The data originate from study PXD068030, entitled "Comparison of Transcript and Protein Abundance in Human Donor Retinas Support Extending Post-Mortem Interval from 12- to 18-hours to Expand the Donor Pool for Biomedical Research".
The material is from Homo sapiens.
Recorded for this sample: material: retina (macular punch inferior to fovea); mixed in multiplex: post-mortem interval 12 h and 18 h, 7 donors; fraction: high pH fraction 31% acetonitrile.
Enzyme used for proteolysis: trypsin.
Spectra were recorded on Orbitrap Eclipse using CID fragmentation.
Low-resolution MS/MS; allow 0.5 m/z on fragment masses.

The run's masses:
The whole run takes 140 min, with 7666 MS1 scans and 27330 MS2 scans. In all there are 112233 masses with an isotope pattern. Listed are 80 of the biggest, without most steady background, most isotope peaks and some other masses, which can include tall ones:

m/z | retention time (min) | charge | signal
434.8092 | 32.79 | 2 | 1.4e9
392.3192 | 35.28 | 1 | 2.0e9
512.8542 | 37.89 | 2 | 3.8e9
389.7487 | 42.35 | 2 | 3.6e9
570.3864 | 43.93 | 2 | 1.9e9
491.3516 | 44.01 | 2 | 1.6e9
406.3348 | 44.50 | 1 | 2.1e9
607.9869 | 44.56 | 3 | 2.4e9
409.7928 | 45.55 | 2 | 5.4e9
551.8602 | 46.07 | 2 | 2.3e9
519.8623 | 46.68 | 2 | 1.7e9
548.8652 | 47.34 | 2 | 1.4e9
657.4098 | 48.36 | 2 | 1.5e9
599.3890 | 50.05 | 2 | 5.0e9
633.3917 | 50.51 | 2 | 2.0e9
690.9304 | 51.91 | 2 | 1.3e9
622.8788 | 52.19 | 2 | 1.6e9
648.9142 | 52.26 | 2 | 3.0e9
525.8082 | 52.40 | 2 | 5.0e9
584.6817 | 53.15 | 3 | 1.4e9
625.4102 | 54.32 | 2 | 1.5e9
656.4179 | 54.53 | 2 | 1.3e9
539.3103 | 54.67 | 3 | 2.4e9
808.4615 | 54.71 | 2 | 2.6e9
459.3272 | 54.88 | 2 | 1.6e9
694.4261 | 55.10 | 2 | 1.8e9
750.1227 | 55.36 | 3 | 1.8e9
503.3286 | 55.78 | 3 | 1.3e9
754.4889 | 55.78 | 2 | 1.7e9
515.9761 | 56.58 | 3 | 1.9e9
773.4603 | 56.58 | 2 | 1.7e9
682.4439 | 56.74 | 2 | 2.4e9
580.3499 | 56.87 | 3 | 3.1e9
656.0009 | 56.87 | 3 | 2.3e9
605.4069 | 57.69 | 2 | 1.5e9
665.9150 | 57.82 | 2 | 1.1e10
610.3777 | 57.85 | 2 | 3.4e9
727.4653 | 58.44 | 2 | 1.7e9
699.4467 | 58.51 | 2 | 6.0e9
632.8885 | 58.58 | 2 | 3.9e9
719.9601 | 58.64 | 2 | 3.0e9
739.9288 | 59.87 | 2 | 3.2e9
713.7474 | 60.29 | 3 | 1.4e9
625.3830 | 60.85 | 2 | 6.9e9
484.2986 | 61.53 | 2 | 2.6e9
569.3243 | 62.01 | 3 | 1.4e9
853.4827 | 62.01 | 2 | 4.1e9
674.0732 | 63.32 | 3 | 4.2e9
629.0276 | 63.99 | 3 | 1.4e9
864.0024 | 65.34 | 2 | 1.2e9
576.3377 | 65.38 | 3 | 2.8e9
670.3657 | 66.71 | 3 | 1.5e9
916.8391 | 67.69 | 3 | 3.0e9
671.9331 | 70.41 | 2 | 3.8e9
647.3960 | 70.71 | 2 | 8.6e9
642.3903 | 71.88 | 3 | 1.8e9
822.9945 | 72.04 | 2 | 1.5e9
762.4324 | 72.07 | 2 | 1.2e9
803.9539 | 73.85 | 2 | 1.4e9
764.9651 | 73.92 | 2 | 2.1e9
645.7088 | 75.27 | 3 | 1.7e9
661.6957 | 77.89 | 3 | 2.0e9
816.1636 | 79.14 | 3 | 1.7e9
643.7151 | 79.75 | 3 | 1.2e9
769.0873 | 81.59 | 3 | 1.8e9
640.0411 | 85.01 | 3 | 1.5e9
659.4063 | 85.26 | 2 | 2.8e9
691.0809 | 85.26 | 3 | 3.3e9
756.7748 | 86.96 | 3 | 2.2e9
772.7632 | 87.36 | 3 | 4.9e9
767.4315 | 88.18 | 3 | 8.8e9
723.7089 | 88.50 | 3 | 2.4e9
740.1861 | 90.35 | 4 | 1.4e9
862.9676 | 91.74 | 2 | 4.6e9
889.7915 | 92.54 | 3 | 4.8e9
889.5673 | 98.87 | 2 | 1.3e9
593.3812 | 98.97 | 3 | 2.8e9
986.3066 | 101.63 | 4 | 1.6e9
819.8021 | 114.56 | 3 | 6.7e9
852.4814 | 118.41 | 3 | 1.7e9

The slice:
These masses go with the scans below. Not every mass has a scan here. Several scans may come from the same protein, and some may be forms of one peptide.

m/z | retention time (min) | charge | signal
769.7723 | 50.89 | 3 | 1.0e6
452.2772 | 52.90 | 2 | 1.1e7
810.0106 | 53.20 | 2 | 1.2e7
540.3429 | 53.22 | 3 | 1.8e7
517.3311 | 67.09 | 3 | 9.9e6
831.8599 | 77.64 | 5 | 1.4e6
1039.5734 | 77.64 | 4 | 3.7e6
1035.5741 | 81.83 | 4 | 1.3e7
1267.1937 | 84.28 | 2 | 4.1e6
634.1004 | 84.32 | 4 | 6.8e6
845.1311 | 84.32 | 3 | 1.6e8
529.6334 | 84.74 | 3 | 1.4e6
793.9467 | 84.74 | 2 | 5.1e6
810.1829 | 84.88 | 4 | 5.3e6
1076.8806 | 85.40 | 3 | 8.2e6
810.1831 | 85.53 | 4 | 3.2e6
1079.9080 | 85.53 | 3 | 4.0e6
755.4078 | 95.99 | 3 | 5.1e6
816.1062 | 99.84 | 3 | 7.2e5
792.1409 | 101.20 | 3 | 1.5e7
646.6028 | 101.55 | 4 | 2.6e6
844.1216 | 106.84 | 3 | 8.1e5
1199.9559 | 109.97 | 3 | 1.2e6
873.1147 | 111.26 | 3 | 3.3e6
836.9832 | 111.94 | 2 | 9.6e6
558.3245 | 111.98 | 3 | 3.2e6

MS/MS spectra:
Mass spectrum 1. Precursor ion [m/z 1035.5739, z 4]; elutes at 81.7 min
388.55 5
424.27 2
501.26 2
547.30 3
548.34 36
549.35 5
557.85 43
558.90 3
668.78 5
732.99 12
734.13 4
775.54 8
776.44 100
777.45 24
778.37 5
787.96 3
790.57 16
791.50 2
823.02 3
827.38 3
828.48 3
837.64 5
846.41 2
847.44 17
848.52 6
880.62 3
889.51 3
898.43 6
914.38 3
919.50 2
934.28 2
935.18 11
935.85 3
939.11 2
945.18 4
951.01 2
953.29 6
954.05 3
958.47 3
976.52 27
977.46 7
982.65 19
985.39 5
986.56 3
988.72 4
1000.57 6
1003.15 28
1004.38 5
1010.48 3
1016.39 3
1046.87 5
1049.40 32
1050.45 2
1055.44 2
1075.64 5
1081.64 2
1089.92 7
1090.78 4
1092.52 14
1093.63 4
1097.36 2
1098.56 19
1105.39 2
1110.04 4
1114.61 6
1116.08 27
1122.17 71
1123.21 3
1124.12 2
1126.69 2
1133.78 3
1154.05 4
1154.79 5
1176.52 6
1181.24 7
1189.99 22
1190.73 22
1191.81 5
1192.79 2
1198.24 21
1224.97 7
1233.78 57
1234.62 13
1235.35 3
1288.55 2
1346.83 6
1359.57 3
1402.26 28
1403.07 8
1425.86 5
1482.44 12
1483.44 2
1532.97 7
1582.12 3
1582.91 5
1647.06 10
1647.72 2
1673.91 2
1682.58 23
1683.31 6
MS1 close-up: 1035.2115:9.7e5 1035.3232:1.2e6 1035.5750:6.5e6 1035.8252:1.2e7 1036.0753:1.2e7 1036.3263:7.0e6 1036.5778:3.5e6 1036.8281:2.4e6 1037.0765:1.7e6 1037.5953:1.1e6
Annotation: y2 +PK(+304.21) 548.34, y4 +PM 776.44, y5 +A 847.44, y6 +E 976.52, y7 +V 1075.64, y8 +T 1176.52, y13 1673.91, b4 1114.61, b4++ 557.85, b8++ 732.99, b9++ +D 790.57, b13++ 1003.15, b16++ +SSS 1133.78, b17++ +L 1189.99, b18++ +S 1233.78, b20++ +PE 1346.83, b22++ +GT 1425.86, b23++ +L 1482.44, b24++ +T 1532.97, b26++ +VE 1647.06, b27++ +A 1682.58, y6-H2O 958.47, y2 13C 549.35, y4 13C 777.45, y5 13C 848.52, y6 13C 977.46
Rank 1: (+304.21)-K(+304.21)YTLPPGVDPTQVSSSLSPEGTLTVEAPMPK(+304.21)
Estimated confidence: 99%
Source protein: Heat shock protein beta-1 (HSPB1, P04792)

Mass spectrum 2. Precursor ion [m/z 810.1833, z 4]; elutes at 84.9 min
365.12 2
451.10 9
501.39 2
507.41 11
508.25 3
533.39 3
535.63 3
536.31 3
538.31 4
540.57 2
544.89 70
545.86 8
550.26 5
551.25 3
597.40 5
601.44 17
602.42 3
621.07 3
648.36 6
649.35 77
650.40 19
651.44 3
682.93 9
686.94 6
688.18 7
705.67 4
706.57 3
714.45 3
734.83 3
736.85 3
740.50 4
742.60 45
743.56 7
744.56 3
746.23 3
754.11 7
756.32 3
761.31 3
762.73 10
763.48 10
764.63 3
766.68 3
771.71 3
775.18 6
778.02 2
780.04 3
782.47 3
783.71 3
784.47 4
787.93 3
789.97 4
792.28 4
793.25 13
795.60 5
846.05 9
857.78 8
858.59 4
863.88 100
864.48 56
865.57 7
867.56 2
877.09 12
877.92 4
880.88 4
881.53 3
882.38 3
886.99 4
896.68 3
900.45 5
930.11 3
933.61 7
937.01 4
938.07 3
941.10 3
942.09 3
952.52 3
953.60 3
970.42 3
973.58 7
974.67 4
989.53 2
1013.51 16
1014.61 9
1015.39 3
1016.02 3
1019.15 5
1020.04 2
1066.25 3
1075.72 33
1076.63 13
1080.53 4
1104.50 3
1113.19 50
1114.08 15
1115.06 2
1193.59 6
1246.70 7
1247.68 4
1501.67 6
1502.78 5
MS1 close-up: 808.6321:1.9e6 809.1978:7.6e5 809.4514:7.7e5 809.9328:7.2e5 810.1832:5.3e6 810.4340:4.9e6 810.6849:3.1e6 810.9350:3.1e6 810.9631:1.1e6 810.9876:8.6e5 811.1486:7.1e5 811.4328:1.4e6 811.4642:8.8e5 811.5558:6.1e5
Annotation: y1 +K(+304.21) 451.10, y2 +S 538.31, y7++ 544.89, y8++ +I 601.44, y9++ +Y 682.93, y10++ +C(+57.02) 762.73, y12++ +DL 877.09, y16++ 1113.19, y16+++ 742.60, y19++ +PGL 1246.70, y20+++ +P 863.88, b3 +(+304.21)-SSA 550.26, b4 +V 649.35, b5 +P 746.23, b7 +PG 900.45, b8 +L 1013.51, b8++ 507.41, b17++ 1075.72, b7-H2O 882.38, b14++ or y20-H2O+++ 857.78, b4 13C 650.40, b8 13C 1014.61
Rank 1: (+304.21)-SSAVPPGLPVYLDLC(+57.02)YIPNHSN(+0.98)SK(+304.21)
Estimated confidence: 65%
Competing matches: (+304.21)-SSAVPPGLPVYLDLC(+57.02)YIPN(+0.98)HSNSK(+304.21), 30%
Source protein: Microtubule-associated protein 1B (MAP1B, P46821)

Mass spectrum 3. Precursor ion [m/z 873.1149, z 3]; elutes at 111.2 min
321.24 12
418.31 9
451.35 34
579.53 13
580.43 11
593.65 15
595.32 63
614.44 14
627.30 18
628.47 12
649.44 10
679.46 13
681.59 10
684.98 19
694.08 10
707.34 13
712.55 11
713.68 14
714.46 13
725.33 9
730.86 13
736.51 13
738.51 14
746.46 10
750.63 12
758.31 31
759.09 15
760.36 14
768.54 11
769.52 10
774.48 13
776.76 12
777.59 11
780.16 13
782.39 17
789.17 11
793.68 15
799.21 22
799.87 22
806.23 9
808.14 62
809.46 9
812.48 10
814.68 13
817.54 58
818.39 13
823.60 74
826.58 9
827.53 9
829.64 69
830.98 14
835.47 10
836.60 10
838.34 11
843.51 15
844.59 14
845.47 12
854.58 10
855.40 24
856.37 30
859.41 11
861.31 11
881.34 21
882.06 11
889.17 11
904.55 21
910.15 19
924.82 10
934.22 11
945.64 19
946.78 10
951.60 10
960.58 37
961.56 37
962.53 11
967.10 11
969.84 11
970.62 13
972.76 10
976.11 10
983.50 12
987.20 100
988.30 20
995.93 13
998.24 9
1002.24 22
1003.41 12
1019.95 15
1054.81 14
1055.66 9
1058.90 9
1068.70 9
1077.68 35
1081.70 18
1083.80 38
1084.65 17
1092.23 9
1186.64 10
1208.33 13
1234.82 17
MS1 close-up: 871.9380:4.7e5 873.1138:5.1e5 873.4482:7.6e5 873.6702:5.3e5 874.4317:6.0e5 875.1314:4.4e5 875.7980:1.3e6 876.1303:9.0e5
Annotation: y5 627.30, y8 +GTA 856.37, b1 +(+304.21)-L 418.31, b4 +GFG 679.46, b5 +G 736.51, b7 +PA 904.55, b8 +G 961.56, b11 +PGA 1186.64, b13++ +SL 694.08, b14++ +E 758.31, b15++ +V 808.14, b17++ +FG 910.15, b18++ +T 960.58, b20++ +AY 1077.68, b22++ +C(+57.02)T 1208.33, b19-H2O++ 987.20, b8 13C 962.53
Rank 1: (+304.21)-LGFGGPAGPGASLEVFGTAYC(+57.02)TAL
Estimated confidence: 90%
Source protein: Glycerol-3-phosphate phosphatase (PGP, A6NDG6)

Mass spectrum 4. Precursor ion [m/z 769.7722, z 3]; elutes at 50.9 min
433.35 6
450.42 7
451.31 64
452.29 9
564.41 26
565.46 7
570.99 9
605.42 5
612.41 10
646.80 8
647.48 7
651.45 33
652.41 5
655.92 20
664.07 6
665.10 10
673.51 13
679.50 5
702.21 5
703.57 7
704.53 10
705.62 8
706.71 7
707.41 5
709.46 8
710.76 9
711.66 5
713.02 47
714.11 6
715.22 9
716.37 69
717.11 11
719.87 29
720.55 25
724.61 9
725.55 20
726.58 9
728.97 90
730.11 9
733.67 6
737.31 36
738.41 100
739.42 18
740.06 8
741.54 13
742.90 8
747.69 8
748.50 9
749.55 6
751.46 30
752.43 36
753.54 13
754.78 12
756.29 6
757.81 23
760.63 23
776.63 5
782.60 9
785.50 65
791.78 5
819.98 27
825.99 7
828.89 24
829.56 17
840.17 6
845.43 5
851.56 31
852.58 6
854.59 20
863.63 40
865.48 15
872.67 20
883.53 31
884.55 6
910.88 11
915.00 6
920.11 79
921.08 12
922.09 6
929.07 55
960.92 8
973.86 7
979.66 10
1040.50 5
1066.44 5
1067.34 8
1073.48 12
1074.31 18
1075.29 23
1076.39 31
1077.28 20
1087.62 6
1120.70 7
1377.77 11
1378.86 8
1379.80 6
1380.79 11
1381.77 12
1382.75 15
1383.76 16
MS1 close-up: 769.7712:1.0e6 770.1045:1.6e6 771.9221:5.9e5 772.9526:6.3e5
Annotation: y1 +K(+304.21) 451.31, y2 +L 564.41, y3 +S 651.45, y4 +S 738.41, y5 +I 851.56, y6 +Q 979.66, y10++ 713.02, b3 +(+304.21)-AHV 612.41, b4 +I 725.55, b5 +G 782.60, b6 +T 883.53, b8++ +PC(+57.02) 570.99, b10++ +ST 665.10, b11++ +Q 728.97, b12++ +I 785.50, b13++ +S 828.89, b14++ +S 872.67, b15++ +L 929.07, y1-H2O 433.35, b4-H2O 707.41, b6-H2O 865.48, b11-H2O++ 719.87, b13-H2O++ 819.98, b14-H2O++ 863.63, b15-H2O++ 920.11, y1 13C 452.29, y2 13C 565.46, y3 13C 652.41, b4 13C 726.58, y4 13C 739.42, y5 13C 852.58, b6 13C 884.55
Rank 1: (+304.21)-AHVIGTPC(+57.02)STQISSLK(+304.21)
Estimated confidence: 99%
Source protein: Oligodendrocyte-myelin glycoprotein (OMG, P23515)

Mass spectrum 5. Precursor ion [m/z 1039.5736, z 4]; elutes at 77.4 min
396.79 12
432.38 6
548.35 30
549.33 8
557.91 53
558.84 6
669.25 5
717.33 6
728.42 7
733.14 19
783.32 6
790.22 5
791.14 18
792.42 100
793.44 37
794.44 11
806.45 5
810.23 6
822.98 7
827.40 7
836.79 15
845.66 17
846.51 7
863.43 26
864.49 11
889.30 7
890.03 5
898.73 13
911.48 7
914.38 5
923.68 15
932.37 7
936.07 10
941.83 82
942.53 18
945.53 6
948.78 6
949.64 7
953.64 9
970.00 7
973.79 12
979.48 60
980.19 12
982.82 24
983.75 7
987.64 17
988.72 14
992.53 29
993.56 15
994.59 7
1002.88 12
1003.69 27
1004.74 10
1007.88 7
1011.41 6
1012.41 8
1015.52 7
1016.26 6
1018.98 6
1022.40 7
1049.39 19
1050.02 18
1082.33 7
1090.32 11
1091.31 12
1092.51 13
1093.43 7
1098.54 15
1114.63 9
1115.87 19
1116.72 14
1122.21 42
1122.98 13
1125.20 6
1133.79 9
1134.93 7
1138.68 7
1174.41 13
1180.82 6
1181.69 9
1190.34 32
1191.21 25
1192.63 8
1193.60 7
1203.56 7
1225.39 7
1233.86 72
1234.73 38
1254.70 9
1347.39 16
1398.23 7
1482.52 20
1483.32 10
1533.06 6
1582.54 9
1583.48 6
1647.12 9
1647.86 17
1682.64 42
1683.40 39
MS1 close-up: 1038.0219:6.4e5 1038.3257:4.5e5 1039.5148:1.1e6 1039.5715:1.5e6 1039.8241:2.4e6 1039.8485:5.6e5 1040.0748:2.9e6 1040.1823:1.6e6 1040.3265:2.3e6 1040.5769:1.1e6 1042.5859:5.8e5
Compared with scan 1, this peptide measures about 16.00 Da heavier. Shared peaks include that scan's b16++, b17++, b18++, b23++, b24++, b26++, b27++ and y2. Shifted by that mass: scan 1's y4 to 792.42, y5 to 863.43, y6 to 992.53, y8 to 1192.63.
Annotation: y2 +PK(+304.21) 548.35, y4 +PM(+15.99) 792.42, y4++ 396.79, y5 +A 863.43, y5++ 432.38, y6 +E 992.53, y8 +TV 1192.63, y15++ 945.53, b4 1114.63, b4++ 557.91, b8++ 733.14, b12++ 953.64, b15++ +VSS 1090.32, b16++ +S 1133.79, b17++ +L 1190.34, b18++ +S 1233.86, b23++ 1482.52, b24++ +T 1533.06, b25++ +V 1582.54, b26++ +E 1647.12, b27++ +A 1682.64, y16-H2O++ 980.19, y13++ or y5-H2O 845.66, y2 13C 549.33, y4 13C 793.44, y5 13C 864.49, y6 13C 993.56, y8 13C 1193.60
Rank 1: (+304.21)-K(+304.21)YTLPPGVDPTQVSSSLSPEGTLTVEAPM(+15.99)PK(+304.21)
Estimated confidence: 99%
Source protein: Heat shock protein beta-1 (HSPB1, P04792)

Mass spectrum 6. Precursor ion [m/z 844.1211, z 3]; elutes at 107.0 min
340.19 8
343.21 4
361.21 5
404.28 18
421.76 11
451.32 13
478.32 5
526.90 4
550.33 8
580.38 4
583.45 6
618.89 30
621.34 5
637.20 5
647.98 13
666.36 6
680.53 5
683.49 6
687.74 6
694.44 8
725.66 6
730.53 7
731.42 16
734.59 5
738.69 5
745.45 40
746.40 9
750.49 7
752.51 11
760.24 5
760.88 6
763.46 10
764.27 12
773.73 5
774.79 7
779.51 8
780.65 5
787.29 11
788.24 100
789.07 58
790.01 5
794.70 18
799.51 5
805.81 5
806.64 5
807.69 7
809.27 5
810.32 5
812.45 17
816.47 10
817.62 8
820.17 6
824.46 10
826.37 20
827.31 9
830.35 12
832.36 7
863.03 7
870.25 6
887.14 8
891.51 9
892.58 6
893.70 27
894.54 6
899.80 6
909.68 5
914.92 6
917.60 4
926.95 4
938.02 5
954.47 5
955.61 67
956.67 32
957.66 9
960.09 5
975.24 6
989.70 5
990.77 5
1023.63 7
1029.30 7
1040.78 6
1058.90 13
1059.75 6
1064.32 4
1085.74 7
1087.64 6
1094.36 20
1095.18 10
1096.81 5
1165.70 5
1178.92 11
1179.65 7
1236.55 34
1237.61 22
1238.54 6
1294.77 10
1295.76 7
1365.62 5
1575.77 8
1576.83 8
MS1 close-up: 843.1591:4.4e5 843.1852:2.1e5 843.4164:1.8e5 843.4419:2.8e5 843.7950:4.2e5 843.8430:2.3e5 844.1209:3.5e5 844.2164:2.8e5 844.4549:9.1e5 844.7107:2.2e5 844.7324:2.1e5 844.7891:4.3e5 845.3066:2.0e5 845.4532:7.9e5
Annotation: y2 +WR 361.21, y4 +FL 621.34, y5 +E 750.49, y9 1236.55, y9++ 618.89, y10 +E 1365.62, y10++ 683.49, y12 +PL 1575.77, y12++ 788.24, y14++ +PL 893.70, b1 +(+304.21)-V 404.28, b4 +PPF 745.45, b5++ +P 421.76, b8 +LPL 1165.70, b9 +E 1294.77, b9++ 647.98, b16++ 1085.74, b17++ +W 1178.92, y2-H2O 343.21, y12-H2O++ 779.51, b3-H2O 580.38, b5-H2O 824.46, b6 or b14++ 955.61, b4 13C 746.40, y9 13C 1237.61, b9 13C 1295.76, y12 13C 1576.83
Rank 1: (+304.21)-VPPFPLPLEPC(+57.02)TQEFLWR
Estimated confidence: 90%
Source protein: General transcription factor 3C polypeptide 1 (GTF3C1, Q12789)

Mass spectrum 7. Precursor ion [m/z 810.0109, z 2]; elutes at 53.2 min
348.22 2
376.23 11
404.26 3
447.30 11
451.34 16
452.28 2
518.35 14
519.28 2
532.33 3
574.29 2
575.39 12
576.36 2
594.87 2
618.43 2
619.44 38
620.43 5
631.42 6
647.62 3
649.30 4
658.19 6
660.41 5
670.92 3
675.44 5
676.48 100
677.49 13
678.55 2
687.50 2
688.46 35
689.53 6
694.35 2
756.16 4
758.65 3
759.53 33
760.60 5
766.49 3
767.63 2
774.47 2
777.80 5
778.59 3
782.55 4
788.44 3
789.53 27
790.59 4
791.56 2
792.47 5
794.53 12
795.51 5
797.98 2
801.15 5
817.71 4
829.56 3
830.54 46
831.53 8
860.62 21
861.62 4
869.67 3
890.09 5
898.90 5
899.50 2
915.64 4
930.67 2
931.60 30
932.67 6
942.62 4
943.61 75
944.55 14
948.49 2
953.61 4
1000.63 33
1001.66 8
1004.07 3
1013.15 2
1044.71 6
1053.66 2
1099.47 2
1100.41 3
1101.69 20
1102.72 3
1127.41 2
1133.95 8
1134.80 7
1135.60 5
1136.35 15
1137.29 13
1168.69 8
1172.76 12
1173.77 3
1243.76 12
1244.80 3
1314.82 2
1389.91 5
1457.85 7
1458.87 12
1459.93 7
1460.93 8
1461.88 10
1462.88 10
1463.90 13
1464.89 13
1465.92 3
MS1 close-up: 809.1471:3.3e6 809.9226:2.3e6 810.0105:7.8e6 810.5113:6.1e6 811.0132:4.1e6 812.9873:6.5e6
Annotation: y1 +K(+304.21) 451.34, y3 +PA 619.44, y4 +G 676.48, y5 +I 789.53, y6 +A 860.62, y7 +A 931.60, y8 +I 1044.71, y9 +G 1101.69, y10 +A 1172.76, y11 +A 1243.76, b1 +(+304.21)-A 376.23, b2 +A 447.30, b3 +A 518.35, b4 +G 575.39, b5 +I 688.46, b6 +A 759.53, b7 +A 830.54, b8 +I 943.61, b9 +G 1000.63, b11 +PA 1168.69, a1 348.22, a5 660.41, a8 915.64, y1 13C 452.28, b3 13C 519.28, b4 13C 576.36, y3 13C 620.43, y4 13C 677.49, b5 13C 689.53, b6 13C 760.60, y5 13C 790.59, b7 13C 831.53, y6 13C 861.62, y7 13C 932.67, b8 13C 944.55, b9 13C 1001.66, y9 13C 1102.72, y10 13C 1173.77, y11 13C 1244.80
Rank 1: (+304.21)-AAAGIAAIGPAK(+304.21)
Estimated confidence: 99%
Source protein: Microtubule-associated protein 1B (MAP1B, P46821)

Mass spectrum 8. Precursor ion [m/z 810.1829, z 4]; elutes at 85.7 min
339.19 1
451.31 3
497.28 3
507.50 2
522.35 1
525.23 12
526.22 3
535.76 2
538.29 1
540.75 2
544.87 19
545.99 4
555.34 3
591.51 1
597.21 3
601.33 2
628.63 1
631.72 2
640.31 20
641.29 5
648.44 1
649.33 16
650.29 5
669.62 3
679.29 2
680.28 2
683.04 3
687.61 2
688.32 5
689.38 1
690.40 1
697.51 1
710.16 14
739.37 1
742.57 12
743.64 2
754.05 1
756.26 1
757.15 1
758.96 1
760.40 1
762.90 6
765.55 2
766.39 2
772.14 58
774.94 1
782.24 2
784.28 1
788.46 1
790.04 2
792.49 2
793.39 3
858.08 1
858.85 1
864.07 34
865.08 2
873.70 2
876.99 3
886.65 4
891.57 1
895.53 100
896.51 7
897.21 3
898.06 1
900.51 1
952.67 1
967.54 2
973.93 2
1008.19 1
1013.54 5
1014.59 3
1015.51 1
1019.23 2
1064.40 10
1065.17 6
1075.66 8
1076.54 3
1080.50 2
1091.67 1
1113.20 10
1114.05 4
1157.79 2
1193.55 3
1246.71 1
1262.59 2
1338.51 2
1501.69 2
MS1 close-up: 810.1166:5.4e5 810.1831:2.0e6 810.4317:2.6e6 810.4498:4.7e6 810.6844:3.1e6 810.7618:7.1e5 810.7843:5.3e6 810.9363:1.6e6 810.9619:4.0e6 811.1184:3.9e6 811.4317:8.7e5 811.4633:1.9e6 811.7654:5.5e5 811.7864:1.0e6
Annotation: y7++ 544.87, y8++ +I 601.33, y9++ +Y 683.04, y10++ +C(+57.02) 762.90, y12++ +DL 876.99, y15++ +VYL 1064.40, y15+++ 710.16, y16++ +P 1113.20, y16+++ 742.57, y20+++ 864.07, b4 649.33, b8 1013.54, b17++ 1075.66, b4 13C 650.29, b8 13C 1014.59
Rank 1: (+304.21)-SSAVPPGLPVYLDLC(+57.02)YIPN(+0.98)HSNSK(+304.21)
Estimated confidence: 90%
Source protein: Microtubule-associated protein 1B (MAP1B, P46821)

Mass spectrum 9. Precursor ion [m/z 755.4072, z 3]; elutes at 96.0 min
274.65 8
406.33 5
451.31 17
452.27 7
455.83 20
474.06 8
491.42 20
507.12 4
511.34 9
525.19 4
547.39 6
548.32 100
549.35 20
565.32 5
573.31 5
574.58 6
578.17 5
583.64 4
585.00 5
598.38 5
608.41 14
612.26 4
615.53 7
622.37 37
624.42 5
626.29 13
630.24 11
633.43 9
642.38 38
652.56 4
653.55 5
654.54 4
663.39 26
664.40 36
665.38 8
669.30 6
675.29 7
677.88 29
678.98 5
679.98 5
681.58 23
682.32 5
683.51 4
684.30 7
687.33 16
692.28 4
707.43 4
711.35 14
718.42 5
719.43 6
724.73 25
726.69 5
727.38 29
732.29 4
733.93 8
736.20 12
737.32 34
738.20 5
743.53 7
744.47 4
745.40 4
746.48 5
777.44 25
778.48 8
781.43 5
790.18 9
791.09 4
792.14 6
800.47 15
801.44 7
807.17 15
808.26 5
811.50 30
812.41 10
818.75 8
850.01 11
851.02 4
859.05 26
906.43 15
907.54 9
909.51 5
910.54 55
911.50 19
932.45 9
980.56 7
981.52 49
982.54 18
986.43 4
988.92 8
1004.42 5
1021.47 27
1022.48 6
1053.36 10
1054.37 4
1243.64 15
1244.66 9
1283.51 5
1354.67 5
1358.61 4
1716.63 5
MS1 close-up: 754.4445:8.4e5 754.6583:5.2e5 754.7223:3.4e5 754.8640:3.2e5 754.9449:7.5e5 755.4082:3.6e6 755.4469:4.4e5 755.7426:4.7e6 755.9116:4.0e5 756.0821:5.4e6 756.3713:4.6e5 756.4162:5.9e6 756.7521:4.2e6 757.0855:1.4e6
Annotation: y1 +K(+304.21) 451.31, y2 +P 548.32, y2++ 274.65, y3 +D 663.39, y4 +N 777.44, y5 +E 906.43, y6 +D 1021.47, y6++ 511.34, y7++ +F 585.00, y8 +N(+0.98) 1283.51, y8++ 642.38, y9 +A 1354.67, y9++ 677.88, y10++ +V 727.38, b2 +(+304.21)-FL 565.32, b3 +V 664.40, b4 +F 811.50, b5 +V 910.54, b5++ 455.83, b6 +A 981.52, b6++ 491.42, b8 +N(+0.98)F 1243.64, b8++ 622.37, b9 +D 1358.61, b9++ 679.98, b12++ +END 859.05, y6-NH3 1004.42, y8-H2O++ 633.43, b2-H2O 547.39, b12-H2O++ 850.01, y2 13C 549.35, b3 13C 665.38, y4 13C 778.48, b4 13C 812.41, b5 13C 911.50, b6 13C 982.54, y6 13C 1022.48, b8 13C 1244.66
Rank 1: (+304.21)-FLVFVAN(+0.98)FDENDPK(+304.21)
Estimated confidence: 90%
Source protein: Rab GDP dissociation inhibitor alpha (GDI1, P31150)

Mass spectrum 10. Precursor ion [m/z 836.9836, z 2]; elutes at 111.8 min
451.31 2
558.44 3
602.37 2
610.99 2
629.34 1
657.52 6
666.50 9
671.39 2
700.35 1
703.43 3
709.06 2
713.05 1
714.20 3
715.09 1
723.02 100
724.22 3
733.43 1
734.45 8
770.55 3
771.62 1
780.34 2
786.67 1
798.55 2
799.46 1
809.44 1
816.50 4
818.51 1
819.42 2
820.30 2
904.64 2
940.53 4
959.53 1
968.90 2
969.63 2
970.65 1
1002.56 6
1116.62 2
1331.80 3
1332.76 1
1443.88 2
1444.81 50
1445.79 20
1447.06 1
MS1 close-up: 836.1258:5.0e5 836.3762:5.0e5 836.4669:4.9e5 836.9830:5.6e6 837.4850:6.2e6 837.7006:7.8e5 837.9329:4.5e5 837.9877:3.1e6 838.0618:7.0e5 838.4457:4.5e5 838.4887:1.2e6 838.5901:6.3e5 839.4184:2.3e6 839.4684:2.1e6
Annotation: b4 703.43, b5 +L 816.50, b6 +W 1002.56, b7 +N 1116.62, b9 +SQ 1331.80, b9++ 666.50, b10 +I 1444.81, b9 13C 1332.76, b10 13C 1445.79
Rank 1: (+304.21)-LADVLWNSQIPL
Estimated confidence: 99%
Source protein: NEDD8-activating enzyme E1 regulatory subunit (NAE1, Q13564)

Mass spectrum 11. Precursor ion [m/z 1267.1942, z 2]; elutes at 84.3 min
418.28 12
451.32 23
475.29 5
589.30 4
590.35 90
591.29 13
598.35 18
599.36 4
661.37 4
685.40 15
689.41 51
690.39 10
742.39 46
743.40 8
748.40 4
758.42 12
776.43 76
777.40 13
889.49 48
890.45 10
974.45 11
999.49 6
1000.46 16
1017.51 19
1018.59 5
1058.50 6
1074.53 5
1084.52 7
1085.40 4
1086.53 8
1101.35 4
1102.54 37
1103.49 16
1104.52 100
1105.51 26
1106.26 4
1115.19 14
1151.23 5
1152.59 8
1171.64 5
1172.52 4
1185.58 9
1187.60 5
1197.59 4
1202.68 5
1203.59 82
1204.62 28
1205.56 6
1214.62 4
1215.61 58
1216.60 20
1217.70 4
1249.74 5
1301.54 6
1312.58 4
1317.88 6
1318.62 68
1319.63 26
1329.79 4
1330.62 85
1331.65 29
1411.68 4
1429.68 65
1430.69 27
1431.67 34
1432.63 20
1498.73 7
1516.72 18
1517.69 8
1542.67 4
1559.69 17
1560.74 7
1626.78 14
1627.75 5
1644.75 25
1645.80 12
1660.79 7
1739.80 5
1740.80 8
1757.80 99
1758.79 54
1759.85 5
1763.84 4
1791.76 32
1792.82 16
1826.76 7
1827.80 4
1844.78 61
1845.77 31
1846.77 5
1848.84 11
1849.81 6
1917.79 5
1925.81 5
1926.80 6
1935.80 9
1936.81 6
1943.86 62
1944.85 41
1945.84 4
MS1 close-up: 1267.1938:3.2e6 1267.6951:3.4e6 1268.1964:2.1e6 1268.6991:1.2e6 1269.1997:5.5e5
Annotation: y1 +K(+304.21) 451.32, y2 +F 598.35, y3 +S 685.40, y4 +G 742.39, y5 +F 889.49, y6 +Q 1017.51, y7 +S 1104.52, y8 +V 1203.59, y9 +D 1318.62, y10 +I 1431.67, y11 +Q 1559.69, y12 +T 1660.79, y13 +P 1757.80, y14 +S 1844.78, y15 +V 1943.86, y17++ +GD 1058.50, b1 +(+304.21)-L 418.28, b2 +G 475.29, b3 +D 590.35, b4 +V 689.41, b5 +S 776.43, b7 +PT 974.45, b8 +Q 1102.54, b9 +I 1215.61, b10 +D 1330.62, b11 +V 1429.68, b12 +S 1516.72, b13 +Q 1644.75, b14 +F 1791.76, b15 +G 1848.84, b16 +S 1935.80, y6-H2O 999.49, y6-NH3 1000.46, y7-H2O 1086.53, y8-H2O 1185.58, y9-NH3 1301.54, y11-NH3 1542.67, y13-H2O 1739.80, y13-NH3 1740.80, b5-H2O 758.42, b8-H2O 1084.52, b9-H2O 1197.59, b10-H2O 1312.58, b11-H2O 1411.68, b12-H2O 1498.73, b13-H2O 1626.78, a4 661.37, a5 748.40, a8 1074.53, a9 1187.60, a14 1763.84, b3 13C 591.29, y2 13C 599.36, b4 13C 690.39, y4 13C 743.40, b5 13C 777.40, y5 13C 890.45, y6 13C 1018.59, b8 13C 1103.49, y7 13C 1105.51, y8 13C 1204.62, b9 13C 1216.60, y9 13C 1319.63, b10 13C 1331.65, b11 13C 1430.69, y10 13C 1432.63, b12 13C 1517.69, y11 13C 1560.74, b13 13C 1645.80, y13 13C 1758.79, b14 13C 1792.82, y14 13C 1845.77, b15 13C 1849.81, b16 13C 1936.81, y15 13C 1944.85
Rank 1: (+304.21)-LGDVSPTQIDVSQFGSFK(+304.21)
Estimated confidence: 99%
Source protein: Microtubule-associated protein 1B (MAP1B, P46821)

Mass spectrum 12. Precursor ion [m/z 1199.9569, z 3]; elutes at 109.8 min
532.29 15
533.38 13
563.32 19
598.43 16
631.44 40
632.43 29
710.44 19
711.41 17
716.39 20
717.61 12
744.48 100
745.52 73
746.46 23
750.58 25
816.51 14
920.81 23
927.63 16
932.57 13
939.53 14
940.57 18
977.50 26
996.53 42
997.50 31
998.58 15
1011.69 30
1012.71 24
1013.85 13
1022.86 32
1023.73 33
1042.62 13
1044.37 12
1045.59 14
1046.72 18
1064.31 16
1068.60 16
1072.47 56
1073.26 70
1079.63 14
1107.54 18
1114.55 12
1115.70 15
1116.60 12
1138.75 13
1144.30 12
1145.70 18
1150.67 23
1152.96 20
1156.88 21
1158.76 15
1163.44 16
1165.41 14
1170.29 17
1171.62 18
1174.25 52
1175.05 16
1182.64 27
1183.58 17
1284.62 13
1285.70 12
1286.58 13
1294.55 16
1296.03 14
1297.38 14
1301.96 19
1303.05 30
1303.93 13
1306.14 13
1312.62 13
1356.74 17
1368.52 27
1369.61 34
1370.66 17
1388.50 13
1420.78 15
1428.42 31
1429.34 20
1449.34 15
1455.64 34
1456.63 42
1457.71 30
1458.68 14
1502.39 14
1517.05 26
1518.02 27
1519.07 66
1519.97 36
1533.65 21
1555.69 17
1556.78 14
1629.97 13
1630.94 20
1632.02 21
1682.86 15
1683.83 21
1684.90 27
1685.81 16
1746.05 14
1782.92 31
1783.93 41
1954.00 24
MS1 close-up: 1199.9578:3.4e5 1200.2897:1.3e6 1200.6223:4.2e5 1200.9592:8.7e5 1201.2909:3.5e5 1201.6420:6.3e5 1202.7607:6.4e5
Annotation: y4 563.32, y5 +F 710.44, y7 +NN(+0.98) 939.53, y8 +G 996.53, y10 +DA 1182.64, y12 +GE 1368.52, y13 +S 1455.64, y15 +QV 1682.86, y17++ +GN 927.63, b2 +(+304.21)-NL 532.29, b3 +V 631.44, b4 +L 744.48, b7 +PGI 1011.69, b12 1517.05, b13 +I 1629.97, b17++ 1022.86, b18++ +V 1072.47, b19++ +S 1115.70, b20++ +G 1144.30, b23++ +EDA 1301.96, b9-NH3 1138.75, y24++ or y11-NH3 1294.55, y8 13C 997.50, b7 13C 1012.71, y10 13C 1183.58
Rank 1: (+304.21)-NLVLPGIGSFTIIDGNQVSGEDAGNN(+0.98)FFLQR
Estimated confidence: 60%
Competing matches: (+304.21)-NLVLPGIGSFTIIDGNQVSGEDAGN(+0.98)NFFLQR, 35%
Source protein: NEDD8-activating enzyme E1 regulatory subunit (NAE1, Q13564)

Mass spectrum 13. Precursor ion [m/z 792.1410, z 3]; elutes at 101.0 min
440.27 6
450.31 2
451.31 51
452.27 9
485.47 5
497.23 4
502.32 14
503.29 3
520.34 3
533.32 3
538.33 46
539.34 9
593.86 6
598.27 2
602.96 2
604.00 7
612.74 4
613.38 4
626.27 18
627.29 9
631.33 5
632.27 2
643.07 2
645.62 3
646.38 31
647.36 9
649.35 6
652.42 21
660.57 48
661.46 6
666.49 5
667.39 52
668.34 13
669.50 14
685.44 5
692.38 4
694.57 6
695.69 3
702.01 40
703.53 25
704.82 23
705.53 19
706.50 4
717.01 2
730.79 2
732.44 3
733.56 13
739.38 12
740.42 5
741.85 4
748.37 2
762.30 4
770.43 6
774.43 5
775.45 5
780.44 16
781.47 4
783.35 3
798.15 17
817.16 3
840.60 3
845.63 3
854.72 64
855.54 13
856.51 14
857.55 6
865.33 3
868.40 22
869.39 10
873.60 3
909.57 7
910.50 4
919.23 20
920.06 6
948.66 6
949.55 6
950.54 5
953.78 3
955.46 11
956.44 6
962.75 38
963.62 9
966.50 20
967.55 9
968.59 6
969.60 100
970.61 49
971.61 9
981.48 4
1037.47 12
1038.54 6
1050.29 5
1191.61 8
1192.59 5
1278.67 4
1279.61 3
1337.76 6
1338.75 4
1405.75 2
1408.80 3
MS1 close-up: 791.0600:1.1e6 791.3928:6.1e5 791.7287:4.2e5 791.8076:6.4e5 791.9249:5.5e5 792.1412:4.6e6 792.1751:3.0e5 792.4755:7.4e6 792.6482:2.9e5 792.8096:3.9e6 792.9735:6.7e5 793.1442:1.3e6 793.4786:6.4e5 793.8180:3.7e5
Annotation: y1 +K(+304.21) 451.31, y2 +S 538.33, y3 +E 667.39, y4 +I 780.44, y5 +E 909.57, y6 +G 966.50, y7 +A 1037.47, y9++ +TI 626.27, y11 +PG 1405.75, y11++ 703.53, b2 +(+304.21)-DL 533.32, b3 +L 646.38, b5 +PL 856.51, b6 +L 969.60, b10 1337.76, b10++ 669.50, b11 +A 1408.80, b11++ 704.82, b12++ +G 733.56, b13++ +E 798.15, b14++ +I 854.72, b15++ +E 919.23, b16++ +S 962.75, y2-H2O 520.34, y3-H2O 649.35, b10-H2O++ 660.57, y1 13C 452.27, y2 13C 539.34, b3 13C 647.36, y3 13C 668.34, y4 13C 781.47, b5 13C 857.55, y5 13C 910.50, y6 13C 967.55, b6 13C 970.61, y7 13C 1038.54, b10 13C 1338.75
Rank 1: (+304.21)-DLLPLLPGTIAGEIESK(+304.21)
Estimated confidence: 99%
Source protein: Integrin beta-8 (ITGB8, P26012)

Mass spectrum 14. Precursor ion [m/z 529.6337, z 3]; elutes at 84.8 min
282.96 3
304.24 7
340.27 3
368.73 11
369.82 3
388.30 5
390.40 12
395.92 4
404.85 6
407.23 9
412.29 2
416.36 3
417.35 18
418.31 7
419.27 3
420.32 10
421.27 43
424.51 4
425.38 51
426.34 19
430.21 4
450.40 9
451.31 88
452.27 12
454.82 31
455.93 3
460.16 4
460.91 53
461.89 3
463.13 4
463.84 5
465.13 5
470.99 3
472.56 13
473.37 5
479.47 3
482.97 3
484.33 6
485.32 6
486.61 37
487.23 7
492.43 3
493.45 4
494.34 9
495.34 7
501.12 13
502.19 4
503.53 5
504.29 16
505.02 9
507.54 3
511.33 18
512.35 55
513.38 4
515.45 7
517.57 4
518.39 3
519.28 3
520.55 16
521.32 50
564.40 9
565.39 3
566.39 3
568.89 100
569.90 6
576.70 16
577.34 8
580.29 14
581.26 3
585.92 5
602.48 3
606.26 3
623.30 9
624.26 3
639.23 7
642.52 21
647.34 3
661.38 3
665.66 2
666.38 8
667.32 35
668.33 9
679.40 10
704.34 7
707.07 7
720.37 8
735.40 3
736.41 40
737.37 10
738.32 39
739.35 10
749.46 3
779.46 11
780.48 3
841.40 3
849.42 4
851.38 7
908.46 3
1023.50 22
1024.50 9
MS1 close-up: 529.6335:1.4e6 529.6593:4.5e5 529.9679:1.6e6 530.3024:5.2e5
Annotation: y2 +ER 304.24, y4 +YL 580.29, y5 +S 667.32, y6 +A 738.32, y7 +I 851.38, y9++ +GL 511.33, b2 +(+304.21)-NF 566.39, b3 +G 623.30, b4 +L 736.41, b5 +I 849.42, b5++ 425.38, b6++ +A 460.91, b7++ +S 504.29, b9++ +YL 642.52, y6-H2O 720.37, b3-NH3 606.26, y3 or y7-H2O++ 417.35, y4 13C 581.26, b3 13C 624.26, y5 13C 668.33, b4 13C 737.37, y6 13C 739.35
Rank 1: (+304.21)-NFGLIASYLER
Estimated confidence: 99%
Source protein: Nuclear receptor corepressor 1 (NCOR1, O75376)

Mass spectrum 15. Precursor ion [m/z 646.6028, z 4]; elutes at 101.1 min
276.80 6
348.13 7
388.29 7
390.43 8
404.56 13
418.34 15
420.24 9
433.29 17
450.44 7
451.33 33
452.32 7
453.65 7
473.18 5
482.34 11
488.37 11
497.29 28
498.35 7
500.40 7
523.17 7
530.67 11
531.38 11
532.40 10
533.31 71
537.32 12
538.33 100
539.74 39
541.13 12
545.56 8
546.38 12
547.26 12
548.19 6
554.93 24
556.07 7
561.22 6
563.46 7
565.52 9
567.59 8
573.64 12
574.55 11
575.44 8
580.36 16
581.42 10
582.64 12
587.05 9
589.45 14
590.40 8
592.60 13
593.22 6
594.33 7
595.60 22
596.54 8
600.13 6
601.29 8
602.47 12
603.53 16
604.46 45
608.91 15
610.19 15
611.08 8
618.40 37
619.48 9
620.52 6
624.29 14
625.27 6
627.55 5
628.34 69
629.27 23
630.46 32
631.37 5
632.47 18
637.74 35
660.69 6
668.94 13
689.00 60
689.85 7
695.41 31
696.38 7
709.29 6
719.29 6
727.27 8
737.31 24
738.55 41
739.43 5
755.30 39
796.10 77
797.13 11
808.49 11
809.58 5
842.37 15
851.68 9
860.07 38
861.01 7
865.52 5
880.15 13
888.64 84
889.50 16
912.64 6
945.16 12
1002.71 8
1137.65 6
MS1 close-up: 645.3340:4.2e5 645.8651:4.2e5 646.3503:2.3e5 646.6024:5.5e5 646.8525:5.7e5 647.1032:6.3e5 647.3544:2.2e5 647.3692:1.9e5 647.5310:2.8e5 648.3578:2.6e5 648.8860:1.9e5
Annotation: y3 +LYR 451.33, y11++ 632.47, y12++ +I 689.00, y13++ +V 738.55, y14++ +D 796.10, y15++ +Q 860.07, y16++ +G 888.64, y17++ +L 945.16, y17+++ 630.46, y18++ +D 1002.71, y18+++ 668.94, b2 +K(+304.21)F 580.36, b3 +D 695.41, b4 +L 808.49, b5 +G 865.52, b6++ +Q 497.29, b7++ +D 554.93, b8++ +V 604.46, b12++ 842.37, y3-H2O or b5++ 433.29, y3 13C 452.32, b3 13C 696.38, b4 13C 809.58
Rank 1: K(+304.21)FDLGQDVIDFTGHALALYR
Estimated confidence: 95%
Source protein: Rab GDP dissociation inhibitor alpha (GDI1, P31150) (or a close relative)

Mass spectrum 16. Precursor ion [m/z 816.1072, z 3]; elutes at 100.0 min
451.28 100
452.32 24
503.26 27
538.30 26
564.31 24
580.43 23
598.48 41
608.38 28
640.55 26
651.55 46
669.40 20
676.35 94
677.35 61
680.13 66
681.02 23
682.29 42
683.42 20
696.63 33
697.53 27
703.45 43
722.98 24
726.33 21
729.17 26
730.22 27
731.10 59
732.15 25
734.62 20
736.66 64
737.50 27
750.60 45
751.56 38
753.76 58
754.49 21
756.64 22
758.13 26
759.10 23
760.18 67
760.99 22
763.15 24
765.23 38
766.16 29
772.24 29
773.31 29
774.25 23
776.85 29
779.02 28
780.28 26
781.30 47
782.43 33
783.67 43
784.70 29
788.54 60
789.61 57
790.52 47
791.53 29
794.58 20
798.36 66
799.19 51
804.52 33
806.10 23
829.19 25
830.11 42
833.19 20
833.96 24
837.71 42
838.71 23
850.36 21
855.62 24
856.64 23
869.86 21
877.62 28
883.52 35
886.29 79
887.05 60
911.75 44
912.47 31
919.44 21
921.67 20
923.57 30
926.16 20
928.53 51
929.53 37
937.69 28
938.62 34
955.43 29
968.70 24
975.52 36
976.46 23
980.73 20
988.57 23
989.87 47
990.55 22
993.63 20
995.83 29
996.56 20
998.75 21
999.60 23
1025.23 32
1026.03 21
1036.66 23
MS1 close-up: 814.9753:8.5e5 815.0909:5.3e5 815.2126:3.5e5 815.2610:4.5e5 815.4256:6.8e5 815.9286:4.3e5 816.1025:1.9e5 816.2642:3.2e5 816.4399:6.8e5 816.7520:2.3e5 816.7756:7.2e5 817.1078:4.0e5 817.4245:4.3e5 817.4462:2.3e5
Annotation: y6 676.35, y9 +GEL 975.52, y14++ 760.18, b5 928.53, b9++ 680.13, b10++ +L 736.66, b11++ +G 765.23, b13++ +EL 886.29, b5 13C 929.53, y9 13C 976.46
Rank 1: (+304.21)-SPYLYPLYGLGELPQ(+0.98)GFAR
Estimated confidence: 20%
Competing matches: (+304.21)-TPSAAYLWVGTGASEAEK(+304.21), 20%
Source protein: Rab GDP dissociation inhibitor alpha (GDI1, P31150) (or a close relative), if the peptide is right

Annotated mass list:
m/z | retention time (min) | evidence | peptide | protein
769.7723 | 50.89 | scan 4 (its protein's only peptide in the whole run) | (+304.21)-AHVIGTPC(+57.02)STQISSLK(+304.21) | OMG (rests on one peptide)
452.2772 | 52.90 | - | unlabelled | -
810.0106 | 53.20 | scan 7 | (+304.21)-AAAGIAAIGPAK(+304.21) | MAP1B
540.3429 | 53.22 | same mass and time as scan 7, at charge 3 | (+304.21)-AAAGIAAIGPAK(+304.21) | MAP1B
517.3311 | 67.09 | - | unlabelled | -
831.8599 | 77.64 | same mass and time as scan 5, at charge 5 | (+304.21)-K(+304.21)YTLPPGVDPTQVSSSLSPEGTLTVEAPM(+15.99)PK(+304.21) | HSPB1
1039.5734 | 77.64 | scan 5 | (+304.21)-K(+304.21)YTLPPGVDPTQVSSSLSPEGTLTVEAPM(+15.99)PK(+304.21) | HSPB1
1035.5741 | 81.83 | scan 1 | (+304.21)-K(+304.21)YTLPPGVDPTQVSSSLSPEGTLTVEAPMPK(+304.21) | HSPB1
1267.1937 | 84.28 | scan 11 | (+304.21)-LGDVSPTQIDVSQFGSFK(+304.21) | MAP1B
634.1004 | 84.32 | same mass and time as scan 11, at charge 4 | (+304.21)-LGDVSPTQIDVSQFGSFK(+304.21) | MAP1B
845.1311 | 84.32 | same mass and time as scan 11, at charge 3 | (+304.21)-LGDVSPTQIDVSQFGSFK(+304.21) | MAP1B
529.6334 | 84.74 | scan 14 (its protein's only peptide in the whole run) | (+304.21)-NFGLIASYLER | NCOR1 (rests on one peptide)
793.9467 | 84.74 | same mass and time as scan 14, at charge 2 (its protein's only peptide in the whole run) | (+304.21)-NFGLIASYLER | NCOR1 (rests on one peptide)
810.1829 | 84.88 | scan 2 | (+304.21)-SSAVPPGLPVYLDLC(+57.02)YIPNHSN(+0.98)SK(+304.21) (site uncertain) | MAP1B
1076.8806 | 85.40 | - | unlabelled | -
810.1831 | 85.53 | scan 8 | (+304.21)-SSAVPPGLPVYLDLC(+57.02)YIPN(+0.98)HSNSK(+304.21) | MAP1B
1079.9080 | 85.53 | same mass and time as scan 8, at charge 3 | (+304.21)-SSAVPPGLPVYLDLC(+57.02)YIPN(+0.98)HSNSK(+304.21) | MAP1B
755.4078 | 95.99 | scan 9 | (+304.21)-FLVFVAN(+0.98)FDENDPK(+304.21) | GDI1
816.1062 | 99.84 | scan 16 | (+304.21)-SPYLYPLYGLGELPQ(+0.98)GFAR (only a guess) | GDI1 (or a close relative), if the peptide is right
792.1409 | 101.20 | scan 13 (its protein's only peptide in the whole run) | (+304.21)-DLLPLLPGTIAGEIESK(+304.21) | ITGB8 (rests on one peptide)
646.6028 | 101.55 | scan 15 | K(+304.21)FDLGQDVIDFTGHALALYR | GDI1 (or a close relative)
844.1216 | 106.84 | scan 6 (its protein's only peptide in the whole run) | (+304.21)-VPPFPLPLEPC(+57.02)TQEFLWR | GTF3C1 (rests on one peptide)
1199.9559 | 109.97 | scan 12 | (+304.21)-NLVLPGIGSFTIIDGNQVSGEDAGNN(+0.98)FFLQR (site uncertain) | NAE1
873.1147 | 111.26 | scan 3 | (+304.21)-LGFGGPAGPGASLEVFGTAYC(+57.02)TAL | PGP
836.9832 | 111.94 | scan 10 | (+304.21)-LADVLWNSQIPL | NAE1
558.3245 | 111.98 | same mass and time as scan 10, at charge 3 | (+304.21)-LADVLWNSQIPL | NAE1

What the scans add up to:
- Scans 2, 7, 8 and 11: 3 peptides of Microtubule-associated protein 1B (MAP1B, P46821). These scans cover residues 810-821, 1497-1514 and 2347-2370 of its 2468 residues.
- Scans 9 and 15: 2 peptides of Rab GDP dissociation inhibitor alpha (GDI1, P31150). These scans cover residues 143-156 and 174-193 of its 447 residues. 1 of the peptides could also come from a close relative. Scan 16 may belong here too.
- Scans 10 and 12: 2 peptides of NEDD8-activating enzyme E1 regulatory subunit (NAE1, Q13564). These scans cover residues 48-78 and 139-150 of its 534 residues.